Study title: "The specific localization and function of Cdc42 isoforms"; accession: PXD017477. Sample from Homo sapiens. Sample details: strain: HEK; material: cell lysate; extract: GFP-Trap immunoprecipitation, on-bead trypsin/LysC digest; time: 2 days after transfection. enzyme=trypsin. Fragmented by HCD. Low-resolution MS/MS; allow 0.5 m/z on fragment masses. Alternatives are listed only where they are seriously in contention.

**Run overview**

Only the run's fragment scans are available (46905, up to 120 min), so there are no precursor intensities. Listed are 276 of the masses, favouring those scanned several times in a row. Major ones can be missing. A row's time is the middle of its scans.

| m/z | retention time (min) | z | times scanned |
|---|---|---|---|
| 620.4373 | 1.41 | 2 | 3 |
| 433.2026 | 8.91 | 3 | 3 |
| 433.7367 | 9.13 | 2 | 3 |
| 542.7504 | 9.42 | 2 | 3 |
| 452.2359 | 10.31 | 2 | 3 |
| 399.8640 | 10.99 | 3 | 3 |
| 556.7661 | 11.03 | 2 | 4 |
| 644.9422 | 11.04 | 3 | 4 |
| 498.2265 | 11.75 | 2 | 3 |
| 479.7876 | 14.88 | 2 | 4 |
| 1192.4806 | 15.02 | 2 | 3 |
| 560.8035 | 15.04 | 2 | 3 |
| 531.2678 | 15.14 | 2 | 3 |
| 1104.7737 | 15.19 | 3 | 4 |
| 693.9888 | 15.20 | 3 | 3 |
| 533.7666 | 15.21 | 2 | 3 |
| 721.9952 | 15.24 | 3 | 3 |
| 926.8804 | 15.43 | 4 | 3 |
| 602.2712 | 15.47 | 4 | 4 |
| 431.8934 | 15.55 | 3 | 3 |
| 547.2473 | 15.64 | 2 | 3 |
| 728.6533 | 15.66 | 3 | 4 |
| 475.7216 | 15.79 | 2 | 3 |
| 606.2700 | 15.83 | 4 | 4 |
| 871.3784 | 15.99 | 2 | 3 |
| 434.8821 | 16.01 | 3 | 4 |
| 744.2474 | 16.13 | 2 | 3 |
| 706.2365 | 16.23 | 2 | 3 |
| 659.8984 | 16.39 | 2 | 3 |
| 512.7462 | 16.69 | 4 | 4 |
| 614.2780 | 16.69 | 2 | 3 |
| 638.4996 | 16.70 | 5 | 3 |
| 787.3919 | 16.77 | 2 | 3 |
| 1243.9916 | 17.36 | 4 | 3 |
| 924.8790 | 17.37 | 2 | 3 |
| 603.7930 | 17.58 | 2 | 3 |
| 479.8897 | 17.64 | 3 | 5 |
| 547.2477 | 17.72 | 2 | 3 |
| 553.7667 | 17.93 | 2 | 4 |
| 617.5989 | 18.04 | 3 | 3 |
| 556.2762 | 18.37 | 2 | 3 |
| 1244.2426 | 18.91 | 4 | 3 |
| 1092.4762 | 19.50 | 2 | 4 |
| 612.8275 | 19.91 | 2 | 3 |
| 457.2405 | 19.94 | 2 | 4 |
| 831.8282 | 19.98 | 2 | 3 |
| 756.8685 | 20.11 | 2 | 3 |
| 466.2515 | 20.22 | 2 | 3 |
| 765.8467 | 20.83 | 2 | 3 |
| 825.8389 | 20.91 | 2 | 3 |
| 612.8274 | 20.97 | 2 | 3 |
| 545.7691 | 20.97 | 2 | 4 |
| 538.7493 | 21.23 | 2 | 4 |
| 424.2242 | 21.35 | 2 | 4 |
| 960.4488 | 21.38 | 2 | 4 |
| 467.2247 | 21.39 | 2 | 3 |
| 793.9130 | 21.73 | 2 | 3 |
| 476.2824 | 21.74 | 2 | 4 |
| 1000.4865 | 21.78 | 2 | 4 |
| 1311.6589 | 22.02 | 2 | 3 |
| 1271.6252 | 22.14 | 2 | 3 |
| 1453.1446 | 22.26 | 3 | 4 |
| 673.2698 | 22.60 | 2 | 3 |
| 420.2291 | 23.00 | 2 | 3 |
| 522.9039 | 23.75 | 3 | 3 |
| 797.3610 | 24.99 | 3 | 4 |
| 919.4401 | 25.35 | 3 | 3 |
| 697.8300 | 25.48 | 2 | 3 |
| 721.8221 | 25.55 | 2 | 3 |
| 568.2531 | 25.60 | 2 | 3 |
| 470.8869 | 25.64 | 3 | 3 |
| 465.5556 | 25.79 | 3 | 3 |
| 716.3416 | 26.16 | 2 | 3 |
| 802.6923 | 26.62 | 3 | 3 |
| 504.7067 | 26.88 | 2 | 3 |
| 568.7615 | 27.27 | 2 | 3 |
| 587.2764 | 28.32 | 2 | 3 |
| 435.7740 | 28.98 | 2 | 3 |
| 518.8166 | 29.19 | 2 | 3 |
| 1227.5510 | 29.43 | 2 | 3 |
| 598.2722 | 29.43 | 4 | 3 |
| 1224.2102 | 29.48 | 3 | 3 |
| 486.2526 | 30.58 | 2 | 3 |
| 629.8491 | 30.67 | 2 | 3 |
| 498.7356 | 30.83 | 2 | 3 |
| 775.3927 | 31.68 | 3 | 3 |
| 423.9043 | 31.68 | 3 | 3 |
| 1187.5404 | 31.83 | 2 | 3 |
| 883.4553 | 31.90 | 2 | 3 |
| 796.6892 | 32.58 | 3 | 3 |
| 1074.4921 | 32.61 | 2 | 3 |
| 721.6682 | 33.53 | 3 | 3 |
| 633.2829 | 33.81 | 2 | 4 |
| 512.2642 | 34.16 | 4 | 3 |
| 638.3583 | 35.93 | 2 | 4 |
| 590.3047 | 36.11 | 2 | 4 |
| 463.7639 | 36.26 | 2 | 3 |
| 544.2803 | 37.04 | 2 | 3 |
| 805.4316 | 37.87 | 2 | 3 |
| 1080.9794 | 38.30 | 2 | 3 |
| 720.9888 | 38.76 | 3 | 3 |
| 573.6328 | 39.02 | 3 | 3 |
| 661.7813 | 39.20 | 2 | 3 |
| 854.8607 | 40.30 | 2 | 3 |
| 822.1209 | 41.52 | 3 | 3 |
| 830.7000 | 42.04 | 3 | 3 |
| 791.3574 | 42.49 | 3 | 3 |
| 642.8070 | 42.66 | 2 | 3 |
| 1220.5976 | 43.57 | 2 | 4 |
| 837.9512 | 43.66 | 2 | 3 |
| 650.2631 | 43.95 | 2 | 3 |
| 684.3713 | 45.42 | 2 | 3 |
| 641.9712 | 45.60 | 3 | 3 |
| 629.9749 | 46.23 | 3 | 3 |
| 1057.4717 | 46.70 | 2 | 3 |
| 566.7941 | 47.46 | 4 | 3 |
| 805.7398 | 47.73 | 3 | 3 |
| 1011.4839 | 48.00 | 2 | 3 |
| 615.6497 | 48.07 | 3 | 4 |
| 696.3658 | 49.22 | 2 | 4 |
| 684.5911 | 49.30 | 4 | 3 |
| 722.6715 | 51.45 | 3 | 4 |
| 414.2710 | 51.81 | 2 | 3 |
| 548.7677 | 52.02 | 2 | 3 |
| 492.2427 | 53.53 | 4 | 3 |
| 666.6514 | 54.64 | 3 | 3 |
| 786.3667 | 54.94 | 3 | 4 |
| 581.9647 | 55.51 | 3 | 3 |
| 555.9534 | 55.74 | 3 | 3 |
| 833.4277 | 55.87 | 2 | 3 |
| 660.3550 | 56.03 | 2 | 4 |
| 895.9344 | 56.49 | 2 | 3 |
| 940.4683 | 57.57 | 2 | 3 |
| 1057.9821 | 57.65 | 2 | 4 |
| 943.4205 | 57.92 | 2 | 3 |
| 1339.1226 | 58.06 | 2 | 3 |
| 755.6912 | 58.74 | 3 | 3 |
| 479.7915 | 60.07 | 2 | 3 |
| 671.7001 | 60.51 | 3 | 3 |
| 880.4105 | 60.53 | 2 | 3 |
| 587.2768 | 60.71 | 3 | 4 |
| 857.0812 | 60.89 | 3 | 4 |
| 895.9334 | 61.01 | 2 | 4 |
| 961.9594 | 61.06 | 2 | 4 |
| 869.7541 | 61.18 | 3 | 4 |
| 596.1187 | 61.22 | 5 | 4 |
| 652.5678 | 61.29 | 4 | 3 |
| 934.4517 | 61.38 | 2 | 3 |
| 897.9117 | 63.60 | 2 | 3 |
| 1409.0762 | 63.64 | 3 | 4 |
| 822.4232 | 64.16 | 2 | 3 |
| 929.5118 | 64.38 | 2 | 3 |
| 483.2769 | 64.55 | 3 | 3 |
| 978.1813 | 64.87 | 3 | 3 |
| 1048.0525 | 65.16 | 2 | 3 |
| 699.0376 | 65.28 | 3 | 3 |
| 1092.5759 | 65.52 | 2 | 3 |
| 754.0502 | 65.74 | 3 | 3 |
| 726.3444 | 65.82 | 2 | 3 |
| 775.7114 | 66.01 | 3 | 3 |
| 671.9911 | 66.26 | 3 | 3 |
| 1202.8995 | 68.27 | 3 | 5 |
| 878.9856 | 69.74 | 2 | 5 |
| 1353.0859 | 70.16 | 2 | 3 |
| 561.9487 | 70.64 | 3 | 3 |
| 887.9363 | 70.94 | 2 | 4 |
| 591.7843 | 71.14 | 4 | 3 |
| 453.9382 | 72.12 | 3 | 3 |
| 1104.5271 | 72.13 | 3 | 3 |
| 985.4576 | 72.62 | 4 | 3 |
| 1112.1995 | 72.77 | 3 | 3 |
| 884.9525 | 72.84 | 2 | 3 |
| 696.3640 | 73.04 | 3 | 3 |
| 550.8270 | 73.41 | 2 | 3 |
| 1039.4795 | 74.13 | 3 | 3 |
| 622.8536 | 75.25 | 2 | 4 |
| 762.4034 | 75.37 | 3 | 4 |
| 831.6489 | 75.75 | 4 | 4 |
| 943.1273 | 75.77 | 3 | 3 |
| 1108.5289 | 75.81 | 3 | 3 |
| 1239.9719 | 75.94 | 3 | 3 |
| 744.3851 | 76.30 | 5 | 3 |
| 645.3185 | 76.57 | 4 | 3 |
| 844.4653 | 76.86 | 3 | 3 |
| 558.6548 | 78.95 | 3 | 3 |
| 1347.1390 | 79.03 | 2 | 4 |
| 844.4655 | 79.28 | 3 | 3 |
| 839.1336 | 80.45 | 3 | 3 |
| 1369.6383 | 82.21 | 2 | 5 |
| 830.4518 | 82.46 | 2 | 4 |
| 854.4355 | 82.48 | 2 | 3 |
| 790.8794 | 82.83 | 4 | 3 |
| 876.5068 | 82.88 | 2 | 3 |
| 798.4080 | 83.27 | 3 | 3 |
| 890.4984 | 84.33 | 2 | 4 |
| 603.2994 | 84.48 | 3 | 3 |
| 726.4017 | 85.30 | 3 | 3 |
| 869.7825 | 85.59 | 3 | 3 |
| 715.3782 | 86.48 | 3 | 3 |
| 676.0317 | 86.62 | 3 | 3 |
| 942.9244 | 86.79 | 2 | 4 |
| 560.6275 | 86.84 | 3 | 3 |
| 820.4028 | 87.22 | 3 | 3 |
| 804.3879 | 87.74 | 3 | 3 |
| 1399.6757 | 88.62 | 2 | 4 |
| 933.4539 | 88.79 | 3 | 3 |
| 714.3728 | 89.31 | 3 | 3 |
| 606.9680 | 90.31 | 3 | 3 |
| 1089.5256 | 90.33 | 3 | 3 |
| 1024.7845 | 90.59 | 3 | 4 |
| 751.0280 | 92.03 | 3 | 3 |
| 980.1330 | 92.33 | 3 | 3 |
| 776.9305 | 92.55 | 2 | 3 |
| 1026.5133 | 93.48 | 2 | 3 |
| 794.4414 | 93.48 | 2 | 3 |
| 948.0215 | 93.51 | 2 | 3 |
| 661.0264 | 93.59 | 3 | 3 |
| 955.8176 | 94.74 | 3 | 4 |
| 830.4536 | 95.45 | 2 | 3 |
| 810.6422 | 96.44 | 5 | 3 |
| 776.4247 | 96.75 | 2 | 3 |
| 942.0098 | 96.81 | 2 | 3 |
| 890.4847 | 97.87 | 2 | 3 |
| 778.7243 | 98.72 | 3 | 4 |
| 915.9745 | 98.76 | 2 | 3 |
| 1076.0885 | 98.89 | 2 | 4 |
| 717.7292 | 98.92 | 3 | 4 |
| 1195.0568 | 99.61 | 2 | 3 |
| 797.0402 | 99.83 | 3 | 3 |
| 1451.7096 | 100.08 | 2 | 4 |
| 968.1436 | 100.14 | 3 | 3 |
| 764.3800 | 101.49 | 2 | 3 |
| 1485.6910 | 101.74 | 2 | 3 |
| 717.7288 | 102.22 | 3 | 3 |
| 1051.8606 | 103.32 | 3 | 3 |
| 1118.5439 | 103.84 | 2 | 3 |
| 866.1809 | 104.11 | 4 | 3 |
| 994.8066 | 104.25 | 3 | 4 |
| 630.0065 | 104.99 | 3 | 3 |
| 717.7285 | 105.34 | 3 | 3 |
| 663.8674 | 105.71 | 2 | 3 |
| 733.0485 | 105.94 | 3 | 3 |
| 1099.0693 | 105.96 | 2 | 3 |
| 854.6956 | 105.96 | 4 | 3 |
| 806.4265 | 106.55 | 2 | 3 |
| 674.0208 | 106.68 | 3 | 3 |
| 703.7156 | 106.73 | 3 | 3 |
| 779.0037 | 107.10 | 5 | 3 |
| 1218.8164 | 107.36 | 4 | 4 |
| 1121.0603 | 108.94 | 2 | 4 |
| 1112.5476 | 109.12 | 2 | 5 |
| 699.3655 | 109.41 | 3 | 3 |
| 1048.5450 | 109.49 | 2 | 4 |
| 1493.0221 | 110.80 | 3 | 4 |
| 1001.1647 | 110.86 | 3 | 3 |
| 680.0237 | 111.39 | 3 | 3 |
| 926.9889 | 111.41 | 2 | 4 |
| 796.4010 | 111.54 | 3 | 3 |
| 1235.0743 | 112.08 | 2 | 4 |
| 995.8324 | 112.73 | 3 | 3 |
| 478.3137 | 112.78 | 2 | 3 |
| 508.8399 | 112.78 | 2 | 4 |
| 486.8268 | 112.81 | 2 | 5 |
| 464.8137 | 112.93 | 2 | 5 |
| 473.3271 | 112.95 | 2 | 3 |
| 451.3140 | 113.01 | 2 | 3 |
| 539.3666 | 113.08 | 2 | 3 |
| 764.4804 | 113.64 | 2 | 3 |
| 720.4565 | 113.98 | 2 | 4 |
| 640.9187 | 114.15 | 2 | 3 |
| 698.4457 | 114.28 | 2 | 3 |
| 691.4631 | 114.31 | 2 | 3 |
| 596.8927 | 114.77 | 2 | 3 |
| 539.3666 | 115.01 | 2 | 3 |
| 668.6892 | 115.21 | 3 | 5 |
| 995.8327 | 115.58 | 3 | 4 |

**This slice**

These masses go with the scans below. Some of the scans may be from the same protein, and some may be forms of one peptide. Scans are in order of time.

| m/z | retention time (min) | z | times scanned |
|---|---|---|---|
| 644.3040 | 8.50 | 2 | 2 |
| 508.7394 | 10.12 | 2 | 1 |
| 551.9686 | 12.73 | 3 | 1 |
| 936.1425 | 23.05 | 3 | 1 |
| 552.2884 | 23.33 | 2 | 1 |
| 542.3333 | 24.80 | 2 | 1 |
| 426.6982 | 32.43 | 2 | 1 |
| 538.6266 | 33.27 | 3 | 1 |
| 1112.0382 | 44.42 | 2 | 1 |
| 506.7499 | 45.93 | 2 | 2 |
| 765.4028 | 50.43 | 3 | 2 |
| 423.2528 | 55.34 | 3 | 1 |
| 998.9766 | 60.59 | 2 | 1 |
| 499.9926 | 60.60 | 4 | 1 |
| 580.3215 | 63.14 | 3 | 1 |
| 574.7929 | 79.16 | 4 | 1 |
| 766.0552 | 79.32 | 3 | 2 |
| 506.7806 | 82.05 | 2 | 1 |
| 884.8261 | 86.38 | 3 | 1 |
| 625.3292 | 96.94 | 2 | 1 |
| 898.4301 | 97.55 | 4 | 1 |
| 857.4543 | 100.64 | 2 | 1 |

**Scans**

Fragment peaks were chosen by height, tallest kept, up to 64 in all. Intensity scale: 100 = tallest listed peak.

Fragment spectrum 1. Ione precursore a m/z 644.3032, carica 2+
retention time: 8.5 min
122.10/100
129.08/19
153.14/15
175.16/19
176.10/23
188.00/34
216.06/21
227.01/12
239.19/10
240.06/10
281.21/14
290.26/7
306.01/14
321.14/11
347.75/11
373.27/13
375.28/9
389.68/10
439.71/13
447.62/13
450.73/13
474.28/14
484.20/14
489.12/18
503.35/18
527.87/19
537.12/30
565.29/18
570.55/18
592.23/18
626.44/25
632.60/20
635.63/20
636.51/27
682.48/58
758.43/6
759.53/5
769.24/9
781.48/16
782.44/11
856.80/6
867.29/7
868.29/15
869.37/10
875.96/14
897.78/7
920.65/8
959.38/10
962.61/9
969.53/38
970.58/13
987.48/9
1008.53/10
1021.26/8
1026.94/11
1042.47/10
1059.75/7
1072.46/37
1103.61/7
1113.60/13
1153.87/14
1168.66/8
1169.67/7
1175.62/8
Interpretation: NTCTSVYTKDR, probability 0.90
Protein: DNA-dependent protein kinase catalytic subunit (PRKDC, P78527)
Assigned peaks:
175.16	y1
290.26	y2
682.48	y5
781.48	y6
868.29	y7
969.53	y8
1072.46	y9
537.12	y9(2+)
216.06	b2
769.24	b7
1113.60	b10
489.12	b5-H2O
188.00	a2
635.63	parent-H2O(2+)
869.37	y7 iso1
970.58	y8 iso1

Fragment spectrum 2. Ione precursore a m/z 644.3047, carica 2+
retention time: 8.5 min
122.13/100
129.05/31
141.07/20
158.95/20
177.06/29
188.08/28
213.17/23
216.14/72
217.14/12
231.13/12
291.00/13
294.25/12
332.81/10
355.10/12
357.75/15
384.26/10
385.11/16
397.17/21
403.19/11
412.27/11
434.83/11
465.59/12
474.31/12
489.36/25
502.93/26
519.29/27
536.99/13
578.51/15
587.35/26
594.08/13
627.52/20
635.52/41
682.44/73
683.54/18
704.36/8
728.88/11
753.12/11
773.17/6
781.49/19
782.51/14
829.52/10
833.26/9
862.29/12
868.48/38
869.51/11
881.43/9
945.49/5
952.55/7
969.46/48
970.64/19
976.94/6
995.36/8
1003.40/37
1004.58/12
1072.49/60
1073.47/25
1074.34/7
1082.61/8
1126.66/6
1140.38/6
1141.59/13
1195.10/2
The same precursor as scan 1 and at about the same time. The peaks in common include that scan's b2, y5, y6, y7, y8, y9 and y9(2+).
Interpretation: NTCTSVYTKDR, probability 0.90
Protein: DNA-dependent protein kinase catalytic subunit (PRKDC, P78527)
Assigned peaks:
519.29	y4
682.44	y5
781.49	y6
868.48	y7
434.83	y7(2+)
969.46	y8
1072.49	y9
536.99	y9(2+)
587.35	y10(2+)
216.14	b2
952.55	y8-NH3
403.19	b4-NH3
188.08	a2
635.52	parent-H2O(2+)
683.54	y5 iso1
869.51	y7 iso1
970.64	y8 iso1
1073.47	y9 iso1

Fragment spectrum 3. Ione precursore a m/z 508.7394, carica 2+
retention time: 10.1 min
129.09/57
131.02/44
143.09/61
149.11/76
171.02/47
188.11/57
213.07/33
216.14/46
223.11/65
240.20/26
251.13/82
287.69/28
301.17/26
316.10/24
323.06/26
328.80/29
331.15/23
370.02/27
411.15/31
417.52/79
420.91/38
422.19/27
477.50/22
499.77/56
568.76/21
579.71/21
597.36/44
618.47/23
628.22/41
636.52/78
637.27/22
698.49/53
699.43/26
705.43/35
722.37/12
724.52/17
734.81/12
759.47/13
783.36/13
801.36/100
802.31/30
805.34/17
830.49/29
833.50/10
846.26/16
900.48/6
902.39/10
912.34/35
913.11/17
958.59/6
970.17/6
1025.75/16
Relative to scan 1, this peptide measures about 271.13 Da lighter. The peaks in common include that scan's b2. Moved by the same mass: that scan's y5 to 411.15 (y3 here), y7 to 597.36 (y5 here), y8 to 698.49 (y6 here), y9 to 801.36 (y7 here).
Interpretation: NTCTSVYTK, probability 0.90
Protein: DNA-dependent protein kinase catalytic subunit (PRKDC, P78527)
Assigned peaks:
411.15	y3
597.36	y5
698.49	y6
801.36	y7
902.39	y8
216.14	b2
129.09	y1-H2O
783.36	y7-H2O
301.17	b3-H2O
188.11	a2
499.77	parent-H2O(2+)
699.43	y6 iso1
802.31	y7 iso1

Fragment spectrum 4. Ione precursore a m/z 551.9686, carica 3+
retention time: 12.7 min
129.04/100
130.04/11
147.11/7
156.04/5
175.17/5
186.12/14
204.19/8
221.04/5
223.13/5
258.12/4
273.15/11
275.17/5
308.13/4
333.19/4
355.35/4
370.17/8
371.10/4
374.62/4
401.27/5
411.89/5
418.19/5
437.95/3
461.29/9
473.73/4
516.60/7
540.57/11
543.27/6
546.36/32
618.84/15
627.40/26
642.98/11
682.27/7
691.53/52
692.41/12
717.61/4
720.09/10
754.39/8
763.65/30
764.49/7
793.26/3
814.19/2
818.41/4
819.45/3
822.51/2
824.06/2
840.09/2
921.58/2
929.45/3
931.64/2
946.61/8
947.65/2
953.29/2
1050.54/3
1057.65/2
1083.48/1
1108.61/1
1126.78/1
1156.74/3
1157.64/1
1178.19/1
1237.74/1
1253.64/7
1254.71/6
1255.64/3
Interpretation: KSGKPPLQNNEKEGK, probability 0.99
Protein: ATP-binding cassette sub-family D member 3 (ABCD3, P28288)
Assigned peaks:
147.11	y1
204.19	y2
333.19	y3
461.29	y4
818.41	y7
946.61	y8
473.73	y8(2+)
1156.74	y10
1253.64	y11
627.40	y11(2+)
691.53	y12(2+)
720.09	y13(2+)
763.65	y14(2+)
273.15	b3
401.27	b4
129.04	y1-H2O
186.12	y2-H2O
929.45	y8-NH3
754.39	b14(2+) or y14-H2O(2+)
546.36	parent-H2O(3+)
947.65	y8 iso1
1157.64	y10 iso1
1254.71	y11 iso1

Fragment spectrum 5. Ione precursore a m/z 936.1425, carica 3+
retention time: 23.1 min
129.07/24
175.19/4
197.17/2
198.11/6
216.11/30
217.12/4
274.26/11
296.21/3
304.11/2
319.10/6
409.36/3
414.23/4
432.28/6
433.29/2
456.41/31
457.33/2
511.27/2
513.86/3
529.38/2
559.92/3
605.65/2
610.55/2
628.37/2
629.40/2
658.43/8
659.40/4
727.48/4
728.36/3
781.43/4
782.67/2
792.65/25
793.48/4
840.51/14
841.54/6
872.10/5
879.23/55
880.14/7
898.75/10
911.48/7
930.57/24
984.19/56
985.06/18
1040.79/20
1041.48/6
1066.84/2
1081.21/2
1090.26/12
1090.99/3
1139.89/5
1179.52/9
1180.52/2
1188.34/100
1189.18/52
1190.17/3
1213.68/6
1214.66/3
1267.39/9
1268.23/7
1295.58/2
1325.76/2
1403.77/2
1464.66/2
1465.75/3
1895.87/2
Interpretation: ICSKPVVLPKGPESESEDHRASGEVR, probability 0.90
Protein: DNA-dependent protein kinase catalytic subunit (PRKDC, P78527)
Assigned peaks:
175.19	y1
274.26	y2
911.48	y8
456.41	y8(2+)
513.86	y9(2+)
984.19	y18(2+)
1040.79	y19(2+)
1090.26	y20(2+)
1139.89	y21(2+)
1188.34	y22(2+)
792.65	y22(3+)
898.75	y25(3+)
304.11	b3
432.28	b4
628.37	b6
727.48	b7
840.51	b8
1895.87	b18
1267.39	b24(2+)
1081.21	y20-H2O(2+)
414.23	b4-H2O
1179.52	y22-H2O(2+) or y22-NH3(2+)
930.57	parent-H2O(3+)
433.29	b4 iso1
841.54	b8 iso1

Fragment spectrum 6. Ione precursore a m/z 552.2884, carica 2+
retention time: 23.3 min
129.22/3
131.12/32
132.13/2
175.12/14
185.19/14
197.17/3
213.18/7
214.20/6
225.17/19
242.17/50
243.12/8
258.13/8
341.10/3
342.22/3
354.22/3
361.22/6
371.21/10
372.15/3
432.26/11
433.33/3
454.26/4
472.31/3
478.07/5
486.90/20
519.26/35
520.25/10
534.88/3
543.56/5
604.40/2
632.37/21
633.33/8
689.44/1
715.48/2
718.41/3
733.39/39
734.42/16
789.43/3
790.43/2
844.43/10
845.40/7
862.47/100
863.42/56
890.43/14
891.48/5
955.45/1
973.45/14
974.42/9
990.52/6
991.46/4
Interpretation: LQETLSAADR, probability 0.99
Protein: DNA-dependent protein kinase catalytic subunit (PRKDC, P78527)
Assigned peaks:
175.12	y1
361.22	y3
432.26	y4
519.26	y5
632.37	y6
733.39	y7
862.47	y8
990.52	y9
242.17	b2
371.21	b3
472.31	b4
844.43	y8-H2O
973.45	y9-NH3
486.90	y9-H2O(2+)
225.17	b2-NH3
354.22	b3-NH3
454.26	b4-H2O
372.15	b3 iso1
433.33	y4 iso1
520.25	y5 iso1
633.33	y6 iso1
734.42	y7 iso1
863.42	y8 iso1
974.42	y9-NH3 iso1
991.46	y9 iso1

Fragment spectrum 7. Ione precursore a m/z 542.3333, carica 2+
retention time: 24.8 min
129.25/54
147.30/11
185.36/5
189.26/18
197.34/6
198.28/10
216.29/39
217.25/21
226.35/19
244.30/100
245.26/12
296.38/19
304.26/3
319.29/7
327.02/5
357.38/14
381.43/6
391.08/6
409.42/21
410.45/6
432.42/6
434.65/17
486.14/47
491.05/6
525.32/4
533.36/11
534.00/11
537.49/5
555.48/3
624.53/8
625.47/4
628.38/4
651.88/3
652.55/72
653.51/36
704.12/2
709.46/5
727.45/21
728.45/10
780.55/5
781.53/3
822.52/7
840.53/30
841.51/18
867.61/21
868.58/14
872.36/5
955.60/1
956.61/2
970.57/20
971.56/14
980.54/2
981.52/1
Compared with scan 5, this peptide measures about 1722.75 Da lighter. Recurring here: that scan's b3, b4, b6, b7 and b8. Moved by the same mass, divided by the ion's charge: that scan's y22(2+) to 327.02 (y6(2+) here).
Interpretation: ICSKPVVLPK, probability 0.90
Protein: DNA-dependent protein kinase catalytic subunit (PRKDC, P78527)
Assigned peaks:
147.30	y1
244.30	y2
357.38	y3
555.48	y5
652.55	y6
327.02	y6(2+)
780.55	y7
391.08	y7(2+)
867.61	y8
434.65	y8(2+)
970.57	y9
486.14	y9(2+)
304.26	b3
432.42	b4
628.38	b6
727.45	b7
840.53	b8
129.25	y1-H2O
226.35	y2-H2O
537.49	y5-H2O
709.46	b7-H2O
822.52	b8-H2O
189.26	a2
533.36	parent-H2O(2+)
653.51	y6 iso1
728.45	b7 iso1
781.53	y7 iso1
841.51	b8 iso1
868.58	y8 iso1
971.56	y9 iso1

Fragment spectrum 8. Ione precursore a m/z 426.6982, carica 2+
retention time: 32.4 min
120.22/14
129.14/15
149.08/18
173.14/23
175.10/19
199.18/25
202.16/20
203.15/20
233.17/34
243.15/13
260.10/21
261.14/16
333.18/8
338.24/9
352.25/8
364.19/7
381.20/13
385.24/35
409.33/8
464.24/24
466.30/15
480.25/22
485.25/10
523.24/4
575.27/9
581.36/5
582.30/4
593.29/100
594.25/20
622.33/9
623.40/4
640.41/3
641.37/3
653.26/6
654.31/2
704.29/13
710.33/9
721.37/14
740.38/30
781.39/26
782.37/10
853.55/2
Interpretation: MQLVCCR, probability 0.90
Protein: DNA-dependent protein kinase catalytic subunit (PRKDC, P78527)
Assigned peaks:
175.10	y1
381.20	y3
480.25	y4
593.29	y5
721.37	y6
260.10	b2
575.27	b5
364.19	y3-NH3
704.29	y6-NH3
243.15	b2-NH3
594.25	y5 iso1

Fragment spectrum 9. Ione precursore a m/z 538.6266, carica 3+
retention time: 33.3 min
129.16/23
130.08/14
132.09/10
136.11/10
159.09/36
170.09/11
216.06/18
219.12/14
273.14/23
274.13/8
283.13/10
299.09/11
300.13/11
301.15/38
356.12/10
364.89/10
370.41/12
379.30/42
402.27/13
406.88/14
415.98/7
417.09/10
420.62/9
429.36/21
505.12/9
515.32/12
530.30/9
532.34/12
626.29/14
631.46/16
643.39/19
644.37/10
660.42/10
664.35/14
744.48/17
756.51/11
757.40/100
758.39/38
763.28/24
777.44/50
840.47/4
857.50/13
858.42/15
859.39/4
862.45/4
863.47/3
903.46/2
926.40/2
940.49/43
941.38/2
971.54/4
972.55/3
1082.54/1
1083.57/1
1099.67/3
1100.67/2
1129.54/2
Interpretation: WSIKQITPQQQEK, probability 0.98
Protein: DNA-dependent protein kinase catalytic subunit (PRKDC, P78527)
Assigned peaks:
532.34	y4
660.42	y5
757.40	y6
379.30	y6(2+)
858.42	y7
971.54	y8
1099.67	y9
515.32	b4
643.39	b5
756.51	b6
857.50	b7
429.36	b7(2+)
1082.54	b9
129.16	y1-H2O
626.29	b5-NH3
159.09	immonium W
644.37	b5 iso1
758.39	y6 iso1
859.39	y7 iso1
972.55	y8 iso1
1083.57	b9 iso1
1100.67	y9 iso1

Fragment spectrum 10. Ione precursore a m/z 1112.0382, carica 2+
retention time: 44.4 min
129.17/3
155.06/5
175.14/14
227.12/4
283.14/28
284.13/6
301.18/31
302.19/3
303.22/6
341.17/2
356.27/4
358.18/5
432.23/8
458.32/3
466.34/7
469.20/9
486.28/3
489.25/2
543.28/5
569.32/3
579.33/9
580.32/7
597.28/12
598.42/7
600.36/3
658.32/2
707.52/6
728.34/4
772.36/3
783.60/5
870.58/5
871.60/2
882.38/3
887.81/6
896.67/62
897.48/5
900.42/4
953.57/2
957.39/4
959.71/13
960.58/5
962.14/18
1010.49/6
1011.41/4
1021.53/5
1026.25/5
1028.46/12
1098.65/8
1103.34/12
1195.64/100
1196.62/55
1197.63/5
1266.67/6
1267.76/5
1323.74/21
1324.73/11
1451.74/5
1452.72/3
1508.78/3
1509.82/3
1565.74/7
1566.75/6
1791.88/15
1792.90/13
Interpretation: ATQMPEGGQGAPPMYQLYKR, probability 0.99
Protein: DNA-dependent protein kinase catalytic subunit (PRKDC, P78527)
Assigned peaks:
175.14	y1
303.22	y2
466.34	y3
579.33	y4
707.52	y5
870.58	y6
1098.65	y8
1195.64	y9
1266.67	y10
1323.74	y11
1451.74	y12
1508.78	y13
1565.74	y14
783.60	y14(2+)
1791.88	y16
896.67	y16(2+)
962.14	y17(2+)
1026.25	y18(2+)
301.18	b3
432.23	b4
658.32	b6
772.36	b8
900.42	b9
957.39	b10
1028.46	b11
155.06	b2-H2O
283.14	b3-H2O
882.38	b9-H2O
1010.49	b11-H2O
1103.34	parent-H2O(2+)
871.60	y6 iso1
1196.62	y9 iso1
1267.76	y10 iso1
1324.73	y11 iso1
1452.72	y12 iso1
1509.82	y13 iso1
1566.75	y14 iso1
1792.90	y16 iso1

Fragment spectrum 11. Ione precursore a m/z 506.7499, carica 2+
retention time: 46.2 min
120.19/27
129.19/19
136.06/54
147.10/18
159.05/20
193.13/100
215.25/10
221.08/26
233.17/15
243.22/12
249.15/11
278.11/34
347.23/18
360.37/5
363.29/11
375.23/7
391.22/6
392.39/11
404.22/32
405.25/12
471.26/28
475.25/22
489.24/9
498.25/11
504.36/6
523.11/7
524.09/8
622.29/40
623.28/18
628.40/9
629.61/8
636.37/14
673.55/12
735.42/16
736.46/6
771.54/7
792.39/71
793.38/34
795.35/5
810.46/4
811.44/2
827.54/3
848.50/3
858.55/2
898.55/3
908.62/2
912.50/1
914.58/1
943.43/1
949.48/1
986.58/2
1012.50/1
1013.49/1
Interpretation: GYGLFAGPCK, probability 0.90
Protein: DNA-dependent protein kinase catalytic subunit (PRKDC, P78527)
Assigned peaks:
147.10	y1
347.23	y3
404.22	y4
475.25	y5
622.29	y6
735.42	y7
792.39	y8
221.08	b2
278.11	b3
391.22	b4
129.19	y1-H2O
233.17	y2-NH3
848.50	b9-H2O
193.13	a2
363.29	a4
120.19	immonium F
136.06	immonium Y
405.25	y4 iso1
623.28	y6 iso1
736.46	y7 iso1
793.38	y8 iso1

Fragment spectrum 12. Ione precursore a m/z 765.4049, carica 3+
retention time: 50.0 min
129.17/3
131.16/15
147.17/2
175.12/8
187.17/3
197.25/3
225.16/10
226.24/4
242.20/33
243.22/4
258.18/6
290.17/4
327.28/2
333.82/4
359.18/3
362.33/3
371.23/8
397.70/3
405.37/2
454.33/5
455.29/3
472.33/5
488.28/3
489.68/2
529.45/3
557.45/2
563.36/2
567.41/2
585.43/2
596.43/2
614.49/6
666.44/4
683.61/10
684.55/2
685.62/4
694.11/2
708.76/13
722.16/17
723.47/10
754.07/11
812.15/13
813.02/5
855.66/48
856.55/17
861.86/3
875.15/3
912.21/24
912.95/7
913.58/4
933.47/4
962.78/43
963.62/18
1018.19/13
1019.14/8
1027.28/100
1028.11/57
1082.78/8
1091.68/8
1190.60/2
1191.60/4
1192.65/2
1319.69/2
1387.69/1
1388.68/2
Against scan 6, this peptide measures about 1190.63 Da heavier. The peaks in common include scan 6's b2, b3, b4 and y1.
Interpretation: LQETLSAADRCGAALAGHQLIR, probability 0.90
Protein: DNA-dependent protein kinase catalytic subunit (PRKDC, P78527)
Assigned peaks:
175.12	y1
529.45	y4
666.44	y5
333.82	y5(2+)
723.47	y6
362.33	y6(2+)
683.61	y13(2+)
812.15	y16(2+)
855.66	y17(2+)
912.21	y18(2+)
962.78	y19(2+)
1027.28	y20(2+)
242.20	b2
371.23	b3
472.33	b4
585.43	b5
1387.69	b14
1018.19	y20-H2O(2+)
225.16	b2-NH3
614.49	b12-H2O(2+)
1388.68	b14 iso1

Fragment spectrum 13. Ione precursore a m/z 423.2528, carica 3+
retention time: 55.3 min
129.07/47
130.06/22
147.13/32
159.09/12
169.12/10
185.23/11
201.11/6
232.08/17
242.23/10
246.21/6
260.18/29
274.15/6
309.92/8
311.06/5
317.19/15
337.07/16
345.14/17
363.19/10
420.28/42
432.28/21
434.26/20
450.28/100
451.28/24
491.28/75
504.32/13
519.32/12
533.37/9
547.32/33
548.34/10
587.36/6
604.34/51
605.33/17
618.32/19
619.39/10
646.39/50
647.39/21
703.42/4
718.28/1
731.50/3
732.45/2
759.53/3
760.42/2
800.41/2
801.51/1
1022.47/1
Interpretation: EPKLPVLAGCLK, probability 0.90
Protein: DNA-dependent protein kinase catalytic subunit (PRKDC, P78527)
Assigned peaks:
147.13	y1
260.18	y2
363.19	y3
420.28	y4
491.28	y5
246.21	y5(2+)
604.34	y6
703.42	y7
800.41	y8
129.07	y1-H2O
242.23	y2-H2O
345.14	y3-H2O
587.36	y6-NH3
450.28	b4-H2O
547.32	b5-H2O
646.39	b6-H2O
759.53	b7-H2O
605.33	y6 iso1
647.39	b6-H2O iso1

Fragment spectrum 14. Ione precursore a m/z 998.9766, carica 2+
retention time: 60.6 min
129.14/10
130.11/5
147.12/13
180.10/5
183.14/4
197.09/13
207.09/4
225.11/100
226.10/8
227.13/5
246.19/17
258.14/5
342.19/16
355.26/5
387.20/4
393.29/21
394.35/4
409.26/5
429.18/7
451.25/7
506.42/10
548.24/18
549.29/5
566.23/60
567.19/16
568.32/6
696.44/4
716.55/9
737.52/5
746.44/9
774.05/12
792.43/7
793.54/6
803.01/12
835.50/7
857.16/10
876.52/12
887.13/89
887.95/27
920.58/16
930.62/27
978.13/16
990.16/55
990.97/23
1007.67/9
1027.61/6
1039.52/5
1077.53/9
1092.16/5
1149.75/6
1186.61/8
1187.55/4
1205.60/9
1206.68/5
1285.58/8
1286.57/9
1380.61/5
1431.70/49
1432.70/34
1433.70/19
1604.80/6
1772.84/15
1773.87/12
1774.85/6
Interpretation: HSPEDPEKYSCFALFVK, probability 0.90
Protein: DNA-dependent protein kinase catalytic subunit (PRKDC, P78527)
Assigned peaks:
147.12	y1
246.19	y2
393.29	y3
506.42	y4
1077.53	y9
1205.60	y10
1431.70	y12
716.55	y12(2+)
774.05	y13(2+)
1772.84	y15
887.13	y15(2+)
930.62	y16(2+)
225.11	b2
451.25	b4
566.23	b5
792.43	b7
920.58	b8
746.44	b13(2+)
1604.80	b14
803.01	b14(2+)
876.52	b15(2+)
129.14	y1-H2O
207.09	b2-H2O
548.24	b5-H2O
197.09	a2
990.16	parent-H2O(2+)
394.35	y3 iso1
549.29	b5-H2O iso1
567.19	b5 iso1
1206.68	y10 iso1
1432.70	y12 iso1
1773.87	y15 iso1

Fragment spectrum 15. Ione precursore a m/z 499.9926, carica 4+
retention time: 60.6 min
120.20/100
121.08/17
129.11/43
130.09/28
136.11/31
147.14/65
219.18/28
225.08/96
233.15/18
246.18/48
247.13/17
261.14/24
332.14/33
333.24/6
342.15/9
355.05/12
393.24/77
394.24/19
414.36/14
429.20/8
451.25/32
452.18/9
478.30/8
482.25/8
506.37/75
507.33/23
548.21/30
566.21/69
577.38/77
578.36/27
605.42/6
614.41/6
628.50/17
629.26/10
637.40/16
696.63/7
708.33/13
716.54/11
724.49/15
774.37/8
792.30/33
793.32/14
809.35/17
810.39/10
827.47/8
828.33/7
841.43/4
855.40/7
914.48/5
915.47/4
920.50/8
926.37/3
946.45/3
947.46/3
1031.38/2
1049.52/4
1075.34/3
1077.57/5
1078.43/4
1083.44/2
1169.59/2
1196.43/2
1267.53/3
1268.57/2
Same neutral mass as scan 14, at another charge and at about the same time. The peaks in common include scan 14's b7, b8, y1, y2, y3, y4, y9 and y12(2+).
Interpretation: HSPEDPEKYSCFALFVK, probability 0.90
Protein: DNA-dependent protein kinase catalytic subunit (PRKDC, P78527)
Assigned peaks:
147.14	y1
246.18	y2
393.24	y3
506.37	y4
577.38	y5
724.49	y6
827.47	y7
414.36	y7(2+)
914.48	y8
1077.57	y9
716.54	y12(2+)
225.08	b2
451.25	b4
566.21	b5
332.14	b6(2+)
792.30	b7
920.50	b8
1083.44	b9
637.40	b11(2+)
129.11	y1-H2O
809.35	y7-H2O
548.21	b5-H2O
628.50	b11-H2O(2+)
774.37	y13(2+) or b7-H2O
120.20	immonium F
136.11	immonium Y
394.24	y3 iso1
452.18	b4 iso1
507.33	y4 iso1
578.36	y5 iso1
793.32	b7 iso1
1078.43	y9 iso1

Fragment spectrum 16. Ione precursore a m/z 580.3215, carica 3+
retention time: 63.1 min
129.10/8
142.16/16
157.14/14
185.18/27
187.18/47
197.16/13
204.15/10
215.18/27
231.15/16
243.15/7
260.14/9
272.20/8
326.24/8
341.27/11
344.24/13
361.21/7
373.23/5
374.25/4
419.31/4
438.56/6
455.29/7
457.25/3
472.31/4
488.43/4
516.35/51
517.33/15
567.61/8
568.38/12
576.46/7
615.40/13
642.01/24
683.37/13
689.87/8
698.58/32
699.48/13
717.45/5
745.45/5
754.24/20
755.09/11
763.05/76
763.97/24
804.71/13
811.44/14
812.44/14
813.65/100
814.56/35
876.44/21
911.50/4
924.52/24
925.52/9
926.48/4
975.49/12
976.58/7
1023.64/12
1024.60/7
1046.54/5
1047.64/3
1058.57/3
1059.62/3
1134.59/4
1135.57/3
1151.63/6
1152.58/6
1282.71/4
Interpretation: ITELMQVLKDLNHGK, probability 0.99
Protein: ATP-binding cassette sub-family D member 3 (ABCD3, P28288)
Assigned peaks:
204.15	y2
341.27	y3
455.29	y4
568.38	y5
683.37	y6
811.44	y7
924.52	y8
1023.64	y9
1151.63	y10
576.46	y10(2+)
1282.71	y11
642.01	y11(2+)
698.58	y12(2+)
763.05	y13(2+)
813.65	y14(2+)
215.18	b2
344.24	b3
457.25	b4
129.10	y1-H2O
197.16	b2-H2O
326.24	b3-H2O
911.50	b8-NH3
187.18	a2
925.52	y8 iso1
1024.60	y9 iso1

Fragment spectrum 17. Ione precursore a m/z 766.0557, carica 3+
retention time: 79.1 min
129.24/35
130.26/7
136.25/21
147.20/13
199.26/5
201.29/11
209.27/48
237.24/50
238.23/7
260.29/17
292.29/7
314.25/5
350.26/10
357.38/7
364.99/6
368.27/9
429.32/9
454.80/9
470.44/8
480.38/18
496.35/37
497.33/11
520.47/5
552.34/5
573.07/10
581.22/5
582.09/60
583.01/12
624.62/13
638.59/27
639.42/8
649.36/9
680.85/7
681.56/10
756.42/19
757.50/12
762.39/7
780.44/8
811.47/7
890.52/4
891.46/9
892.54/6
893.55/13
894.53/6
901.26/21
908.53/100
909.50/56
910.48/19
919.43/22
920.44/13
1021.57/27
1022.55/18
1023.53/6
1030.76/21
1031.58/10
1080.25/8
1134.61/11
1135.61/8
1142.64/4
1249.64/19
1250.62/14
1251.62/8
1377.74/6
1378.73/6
Interpretation: HVMQPYYKDILPCLDGYLK, probability 0.90
Protein: DNA-dependent protein kinase catalytic subunit (PRKDC, P78527)
Assigned peaks:
147.20	y1
260.29	y2
480.38	y4
811.47	y7
908.53	y8
454.80	y8(2+)
1021.57	y9
1134.61	y10
1249.64	y11
1377.74	y12
901.26	y15(2+)
1030.76	y17(2+)
1080.25	y18(2+)
237.24	b2
368.27	b3
496.35	b4
756.42	b6
919.43	b7
582.09	b9(2+)
638.59	b10(2+)
129.24	y1-H2O
890.52	y8-H2O
350.26	b3-H2O
573.07	b9-H2O(2+)
209.27	a2
891.46	y8-NH3 or a7
136.25	immonium Y
497.33	b4 iso1
909.50	y8 iso1
920.44	b7 iso1
1022.55	y9 iso1
1135.61	y10 iso1
1250.62	y11 iso1
1378.73	y12 iso1

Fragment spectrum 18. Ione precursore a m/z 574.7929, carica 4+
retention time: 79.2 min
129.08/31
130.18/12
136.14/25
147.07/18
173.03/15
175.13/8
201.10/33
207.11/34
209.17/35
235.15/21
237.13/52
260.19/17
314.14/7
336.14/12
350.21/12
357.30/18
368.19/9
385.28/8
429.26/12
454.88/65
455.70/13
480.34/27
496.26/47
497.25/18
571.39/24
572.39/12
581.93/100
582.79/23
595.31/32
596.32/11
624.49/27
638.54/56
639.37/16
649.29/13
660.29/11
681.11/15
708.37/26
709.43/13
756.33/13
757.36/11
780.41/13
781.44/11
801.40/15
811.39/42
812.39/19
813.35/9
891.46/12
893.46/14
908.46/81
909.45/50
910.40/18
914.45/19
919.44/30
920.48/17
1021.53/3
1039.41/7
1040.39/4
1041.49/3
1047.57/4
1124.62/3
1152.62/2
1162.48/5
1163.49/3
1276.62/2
The same neutral mass as scan 17, in a different charge state and at about the same time. Recurring here: scan 17's b10(2+), y1, y2, y4, y7, y8, y8(2+) and y9.
Interpretation: HVMQPYYKDILPCLDGYLK, probability 0.90
Protein: DNA-dependent protein kinase catalytic subunit (PRKDC, P78527)
Assigned peaks:
147.07	y1
260.19	y2
480.34	y4
595.31	y5
708.37	y6
811.39	y7
908.46	y8
454.88	y8(2+)
1021.53	y9
237.13	b2
368.19	b3
496.26	b4
756.33	b6
919.44	b7
1047.57	b8
1162.48	b9
581.93	b9(2+)
638.54	b10(2+)
129.08	y1-H2O
350.21	b3-H2O
209.17	a2
891.46	y8-NH3 or a7
136.14	immonium Y
497.25	b4 iso1
596.32	y5 iso1
709.43	y6 iso1
812.39	y7 iso1
909.45	y8 iso1
920.48	b7 iso1
1163.49	b9 iso1

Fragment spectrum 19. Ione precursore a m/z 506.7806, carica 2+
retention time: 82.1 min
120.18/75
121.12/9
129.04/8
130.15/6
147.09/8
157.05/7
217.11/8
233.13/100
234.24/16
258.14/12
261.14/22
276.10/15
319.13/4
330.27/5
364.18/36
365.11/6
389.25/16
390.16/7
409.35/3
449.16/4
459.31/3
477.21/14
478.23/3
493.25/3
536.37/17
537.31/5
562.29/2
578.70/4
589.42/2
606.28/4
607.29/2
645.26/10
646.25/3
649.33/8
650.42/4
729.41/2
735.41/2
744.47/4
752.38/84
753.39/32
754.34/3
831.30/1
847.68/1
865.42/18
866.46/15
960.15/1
Interpretation: FLCIFLEK, probability 0.90
Protein: DNA-dependent protein kinase catalytic subunit (PRKDC, P78527)
Assigned peaks:
147.09	y1
276.10	y2
389.25	y3
536.37	y4
649.33	y5
752.38	y6
865.42	y7
261.14	b2
364.18	b3
477.21	b4
866.46	b7
129.04	y1-H2O
258.14	y2-H2O
459.31	b4-H2O
606.28	b5-H2O
233.13	a2
449.16	a4
365.11	b3 iso1
478.23	b4 iso1
537.31	y4 iso1
650.42	y5 iso1
753.39	y6 iso1

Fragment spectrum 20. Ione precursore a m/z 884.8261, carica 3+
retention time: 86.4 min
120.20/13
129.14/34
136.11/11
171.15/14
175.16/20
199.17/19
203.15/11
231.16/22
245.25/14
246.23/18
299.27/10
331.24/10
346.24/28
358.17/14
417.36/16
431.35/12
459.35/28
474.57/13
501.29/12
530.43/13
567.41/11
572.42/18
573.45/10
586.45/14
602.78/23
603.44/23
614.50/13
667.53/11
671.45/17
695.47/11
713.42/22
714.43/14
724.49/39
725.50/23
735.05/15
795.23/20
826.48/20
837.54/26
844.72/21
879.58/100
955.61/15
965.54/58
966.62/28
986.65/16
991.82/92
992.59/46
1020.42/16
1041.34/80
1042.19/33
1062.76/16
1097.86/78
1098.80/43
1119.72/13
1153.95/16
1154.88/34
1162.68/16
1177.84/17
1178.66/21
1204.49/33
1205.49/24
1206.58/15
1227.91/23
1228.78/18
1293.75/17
Interpretation: KGISDLVLKEYLDNVQLGHILER, probability 0.99
Protein: ATP-binding cassette sub-family D member 3 (ABCD3, P28288)
Assigned peaks:
175.16	y1
417.36	y3
530.43	y4
667.53	y5
724.49	y6
837.54	y7
965.54	y8
1178.66	y10
1293.75	y11
1020.42	y17(2+)
1177.84	y20(2+)
299.27	b3
501.29	b5
614.50	b6
713.42	b7
826.48	b8
795.23	b14(2+)
844.72	b15(2+)
671.45	b12-H2O(2+)
136.11	immonium Y
725.50	y6 iso1
966.62	y8 iso1

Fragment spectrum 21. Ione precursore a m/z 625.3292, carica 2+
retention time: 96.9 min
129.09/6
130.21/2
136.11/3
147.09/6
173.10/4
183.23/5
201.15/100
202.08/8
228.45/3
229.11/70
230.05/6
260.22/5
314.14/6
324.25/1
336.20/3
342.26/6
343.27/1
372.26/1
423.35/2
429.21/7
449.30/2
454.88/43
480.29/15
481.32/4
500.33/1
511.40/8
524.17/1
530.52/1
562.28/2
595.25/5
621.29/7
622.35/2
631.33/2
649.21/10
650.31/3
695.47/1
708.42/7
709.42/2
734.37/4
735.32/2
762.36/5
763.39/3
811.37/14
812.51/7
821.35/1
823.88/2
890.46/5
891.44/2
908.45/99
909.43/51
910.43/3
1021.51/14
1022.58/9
Relative to scan 18, this peptide measures about 1046.50 Da lighter. The peaks in common include scan 18's y2, y4, y5, y6, y7, y8, y8(2+) and y9.
Interpretation: DILPCLDGYLK, probability 0.90
Protein: DNA-dependent protein kinase catalytic subunit (PRKDC, P78527)
Assigned peaks:
147.09	y1
260.22	y2
423.35	y3
480.29	y4
595.25	y5
708.42	y6
811.37	y7
908.45	y8
454.88	y8(2+)
1021.51	y9
511.40	y9(2+)
229.11	b2
342.26	b3
129.09	y1-H2O
890.46	y8-H2O
201.15	a2
314.14	a3
136.11	immonium Y
481.32	y4 iso1
709.42	y6 iso1
812.51	y7 iso1
909.43	y8 iso1
1022.58	y9 iso1

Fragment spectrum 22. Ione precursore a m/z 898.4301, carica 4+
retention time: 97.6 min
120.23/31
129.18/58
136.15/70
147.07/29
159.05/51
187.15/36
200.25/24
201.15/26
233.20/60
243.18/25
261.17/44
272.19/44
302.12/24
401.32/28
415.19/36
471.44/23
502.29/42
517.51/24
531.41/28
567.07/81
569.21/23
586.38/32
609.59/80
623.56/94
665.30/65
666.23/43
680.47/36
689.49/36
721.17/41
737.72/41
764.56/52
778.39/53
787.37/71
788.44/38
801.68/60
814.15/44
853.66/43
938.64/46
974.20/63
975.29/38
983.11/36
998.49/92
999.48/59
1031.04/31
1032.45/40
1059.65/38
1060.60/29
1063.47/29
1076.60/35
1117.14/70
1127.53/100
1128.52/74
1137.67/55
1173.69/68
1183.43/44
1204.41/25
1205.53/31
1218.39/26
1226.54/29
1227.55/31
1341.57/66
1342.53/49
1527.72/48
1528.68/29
Interpretation: LFYHKPQFAILDECTSAVSVDVEGYIYSHCR, probability 0.90
Protein: ATP-binding cassette sub-family D member 3 (ABCD3, P28288)
Assigned peaks:
415.19	y3
502.29	y4
665.30	y5
778.39	y6
471.44	y7(2+)
998.49	y8
1127.53	y9
1226.54	y10
1341.57	y11
1527.72	y13
764.56	y13(2+)
814.15	y14(2+)
1059.65	y19(2+)
1117.14	y20(2+)
1173.69	y21(2+)
261.17	b2
689.49	b5
531.41	b8(2+)
623.56	b10(2+)
737.72	b12(2+)
853.66	b14(2+)
983.11	b17(2+)
1032.45	b18(2+)
1183.43	b21(2+)
243.18	b2-H2O
233.20	a2
567.07	b9(2+) or y15(3+)
938.64	b25(3+) or b16-H2O(2+)
120.23	immonium F
136.15	immonium Y
999.48	y8 iso1
1128.52	y9 iso1
1342.53	y11 iso1
1528.68	y13 iso1

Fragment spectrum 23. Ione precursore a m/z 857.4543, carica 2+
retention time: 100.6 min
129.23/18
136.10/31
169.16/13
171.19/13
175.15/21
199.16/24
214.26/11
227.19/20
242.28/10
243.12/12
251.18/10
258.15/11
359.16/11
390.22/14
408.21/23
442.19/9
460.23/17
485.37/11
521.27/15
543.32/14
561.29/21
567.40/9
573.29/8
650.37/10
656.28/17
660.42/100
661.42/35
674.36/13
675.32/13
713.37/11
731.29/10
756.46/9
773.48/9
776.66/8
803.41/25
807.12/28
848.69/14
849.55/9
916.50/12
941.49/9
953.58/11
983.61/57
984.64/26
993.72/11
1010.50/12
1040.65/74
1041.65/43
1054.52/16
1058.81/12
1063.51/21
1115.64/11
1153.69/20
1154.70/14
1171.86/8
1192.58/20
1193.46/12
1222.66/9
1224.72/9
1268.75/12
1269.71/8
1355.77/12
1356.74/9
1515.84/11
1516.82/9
Interpretation: TPGCSDLGPLIPQFLR, probability 0.90
Protein: Integrator complex assembly factor BRAT1 (BRAT1, Q6PJG6)
Assigned peaks:
175.15	y1
660.42	y5
773.48	y6
983.61	y8
1040.65	y9
1153.69	y10
1268.75	y11
1355.77	y12
1515.84	y14
807.12	y15(2+)
199.16	b2
359.16	b4
561.29	b6
674.36	b7
731.29	b8
941.49	b10
1054.52	b11
756.46	y6-NH3
656.28	b7-H2O
713.37	b8-H2O
171.19	a2
848.69	parent-H2O(2+)
661.42	y5 iso1
984.64	y8 iso1
1041.65	y9 iso1
1154.70	y10 iso1
1269.71	y11 iso1
1356.74	y12 iso1
1516.82	y14 iso1

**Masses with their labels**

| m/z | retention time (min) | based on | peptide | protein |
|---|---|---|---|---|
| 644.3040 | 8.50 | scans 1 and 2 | NTCTSVYTKDR | PRKDC |
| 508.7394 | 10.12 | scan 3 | NTCTSVYTK | PRKDC |
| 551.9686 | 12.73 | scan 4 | KSGKPPLQNNEKEGK | ABCD3 |
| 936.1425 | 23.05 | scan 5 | ICSKPVVLPKGPESESEDHRASGEVR | PRKDC |
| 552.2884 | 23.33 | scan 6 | LQETLSAADR | PRKDC |
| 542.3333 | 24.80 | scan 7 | ICSKPVVLPK | PRKDC |
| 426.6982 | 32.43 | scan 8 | MQLVCCR | PRKDC |
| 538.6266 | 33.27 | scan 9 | WSIKQITPQQQEK | PRKDC |
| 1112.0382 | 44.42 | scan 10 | ATQMPEGGQGAPPMYQLYKR | PRKDC |
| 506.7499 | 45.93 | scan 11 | GYGLFAGPCK | PRKDC |
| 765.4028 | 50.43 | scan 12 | LQETLSAADRCGAALAGHQLIR | PRKDC |
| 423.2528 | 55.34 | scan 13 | EPKLPVLAGCLK | PRKDC |
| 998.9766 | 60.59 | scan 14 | HSPEDPEKYSCFALFVK | PRKDC |
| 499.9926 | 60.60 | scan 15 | HSPEDPEKYSCFALFVK | PRKDC |
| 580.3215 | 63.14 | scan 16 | ITELMQVLKDLNHGK | ABCD3 |
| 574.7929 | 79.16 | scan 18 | HVMQPYYKDILPCLDGYLK | PRKDC |
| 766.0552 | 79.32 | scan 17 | HVMQPYYKDILPCLDGYLK | PRKDC |
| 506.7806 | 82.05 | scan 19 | FLCIFLEK | PRKDC |
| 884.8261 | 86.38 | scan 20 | KGISDLVLKEYLDNVQLGHILER | ABCD3 |
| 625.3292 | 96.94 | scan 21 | DILPCLDGYLK | PRKDC |
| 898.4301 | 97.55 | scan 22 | LFYHKPQFAILDECTSAVSVDVEGYIYSHCR | ABCD3 |
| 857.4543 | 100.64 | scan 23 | TPGCSDLGPLIPQFLR | BRAT1 |

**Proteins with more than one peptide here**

- Scans 1, 2, 3, 5, 6, 7, 8, 9, 10, 11, 12, 13, 14, 15, 17, 18, 19 and 21: 15 peptides of DNA-dependent protein kinase catalytic subunit (PRKDC, P78527). These scans cover residues 15-36, 88-95, 109-119, 214-225, 365-374, 453-459, 490-515, 693-709, 783-801, 945-964 and 1039-1051 of its 4128 residues.
- Scans 4, 16, 20 and 22: 4 peptides of ATP-binding cassette sub-family D member 3 (ABCD3, P28288). These scans cover residues 39-53, 391-405, 535-557 and 584-614 of its 659 residues.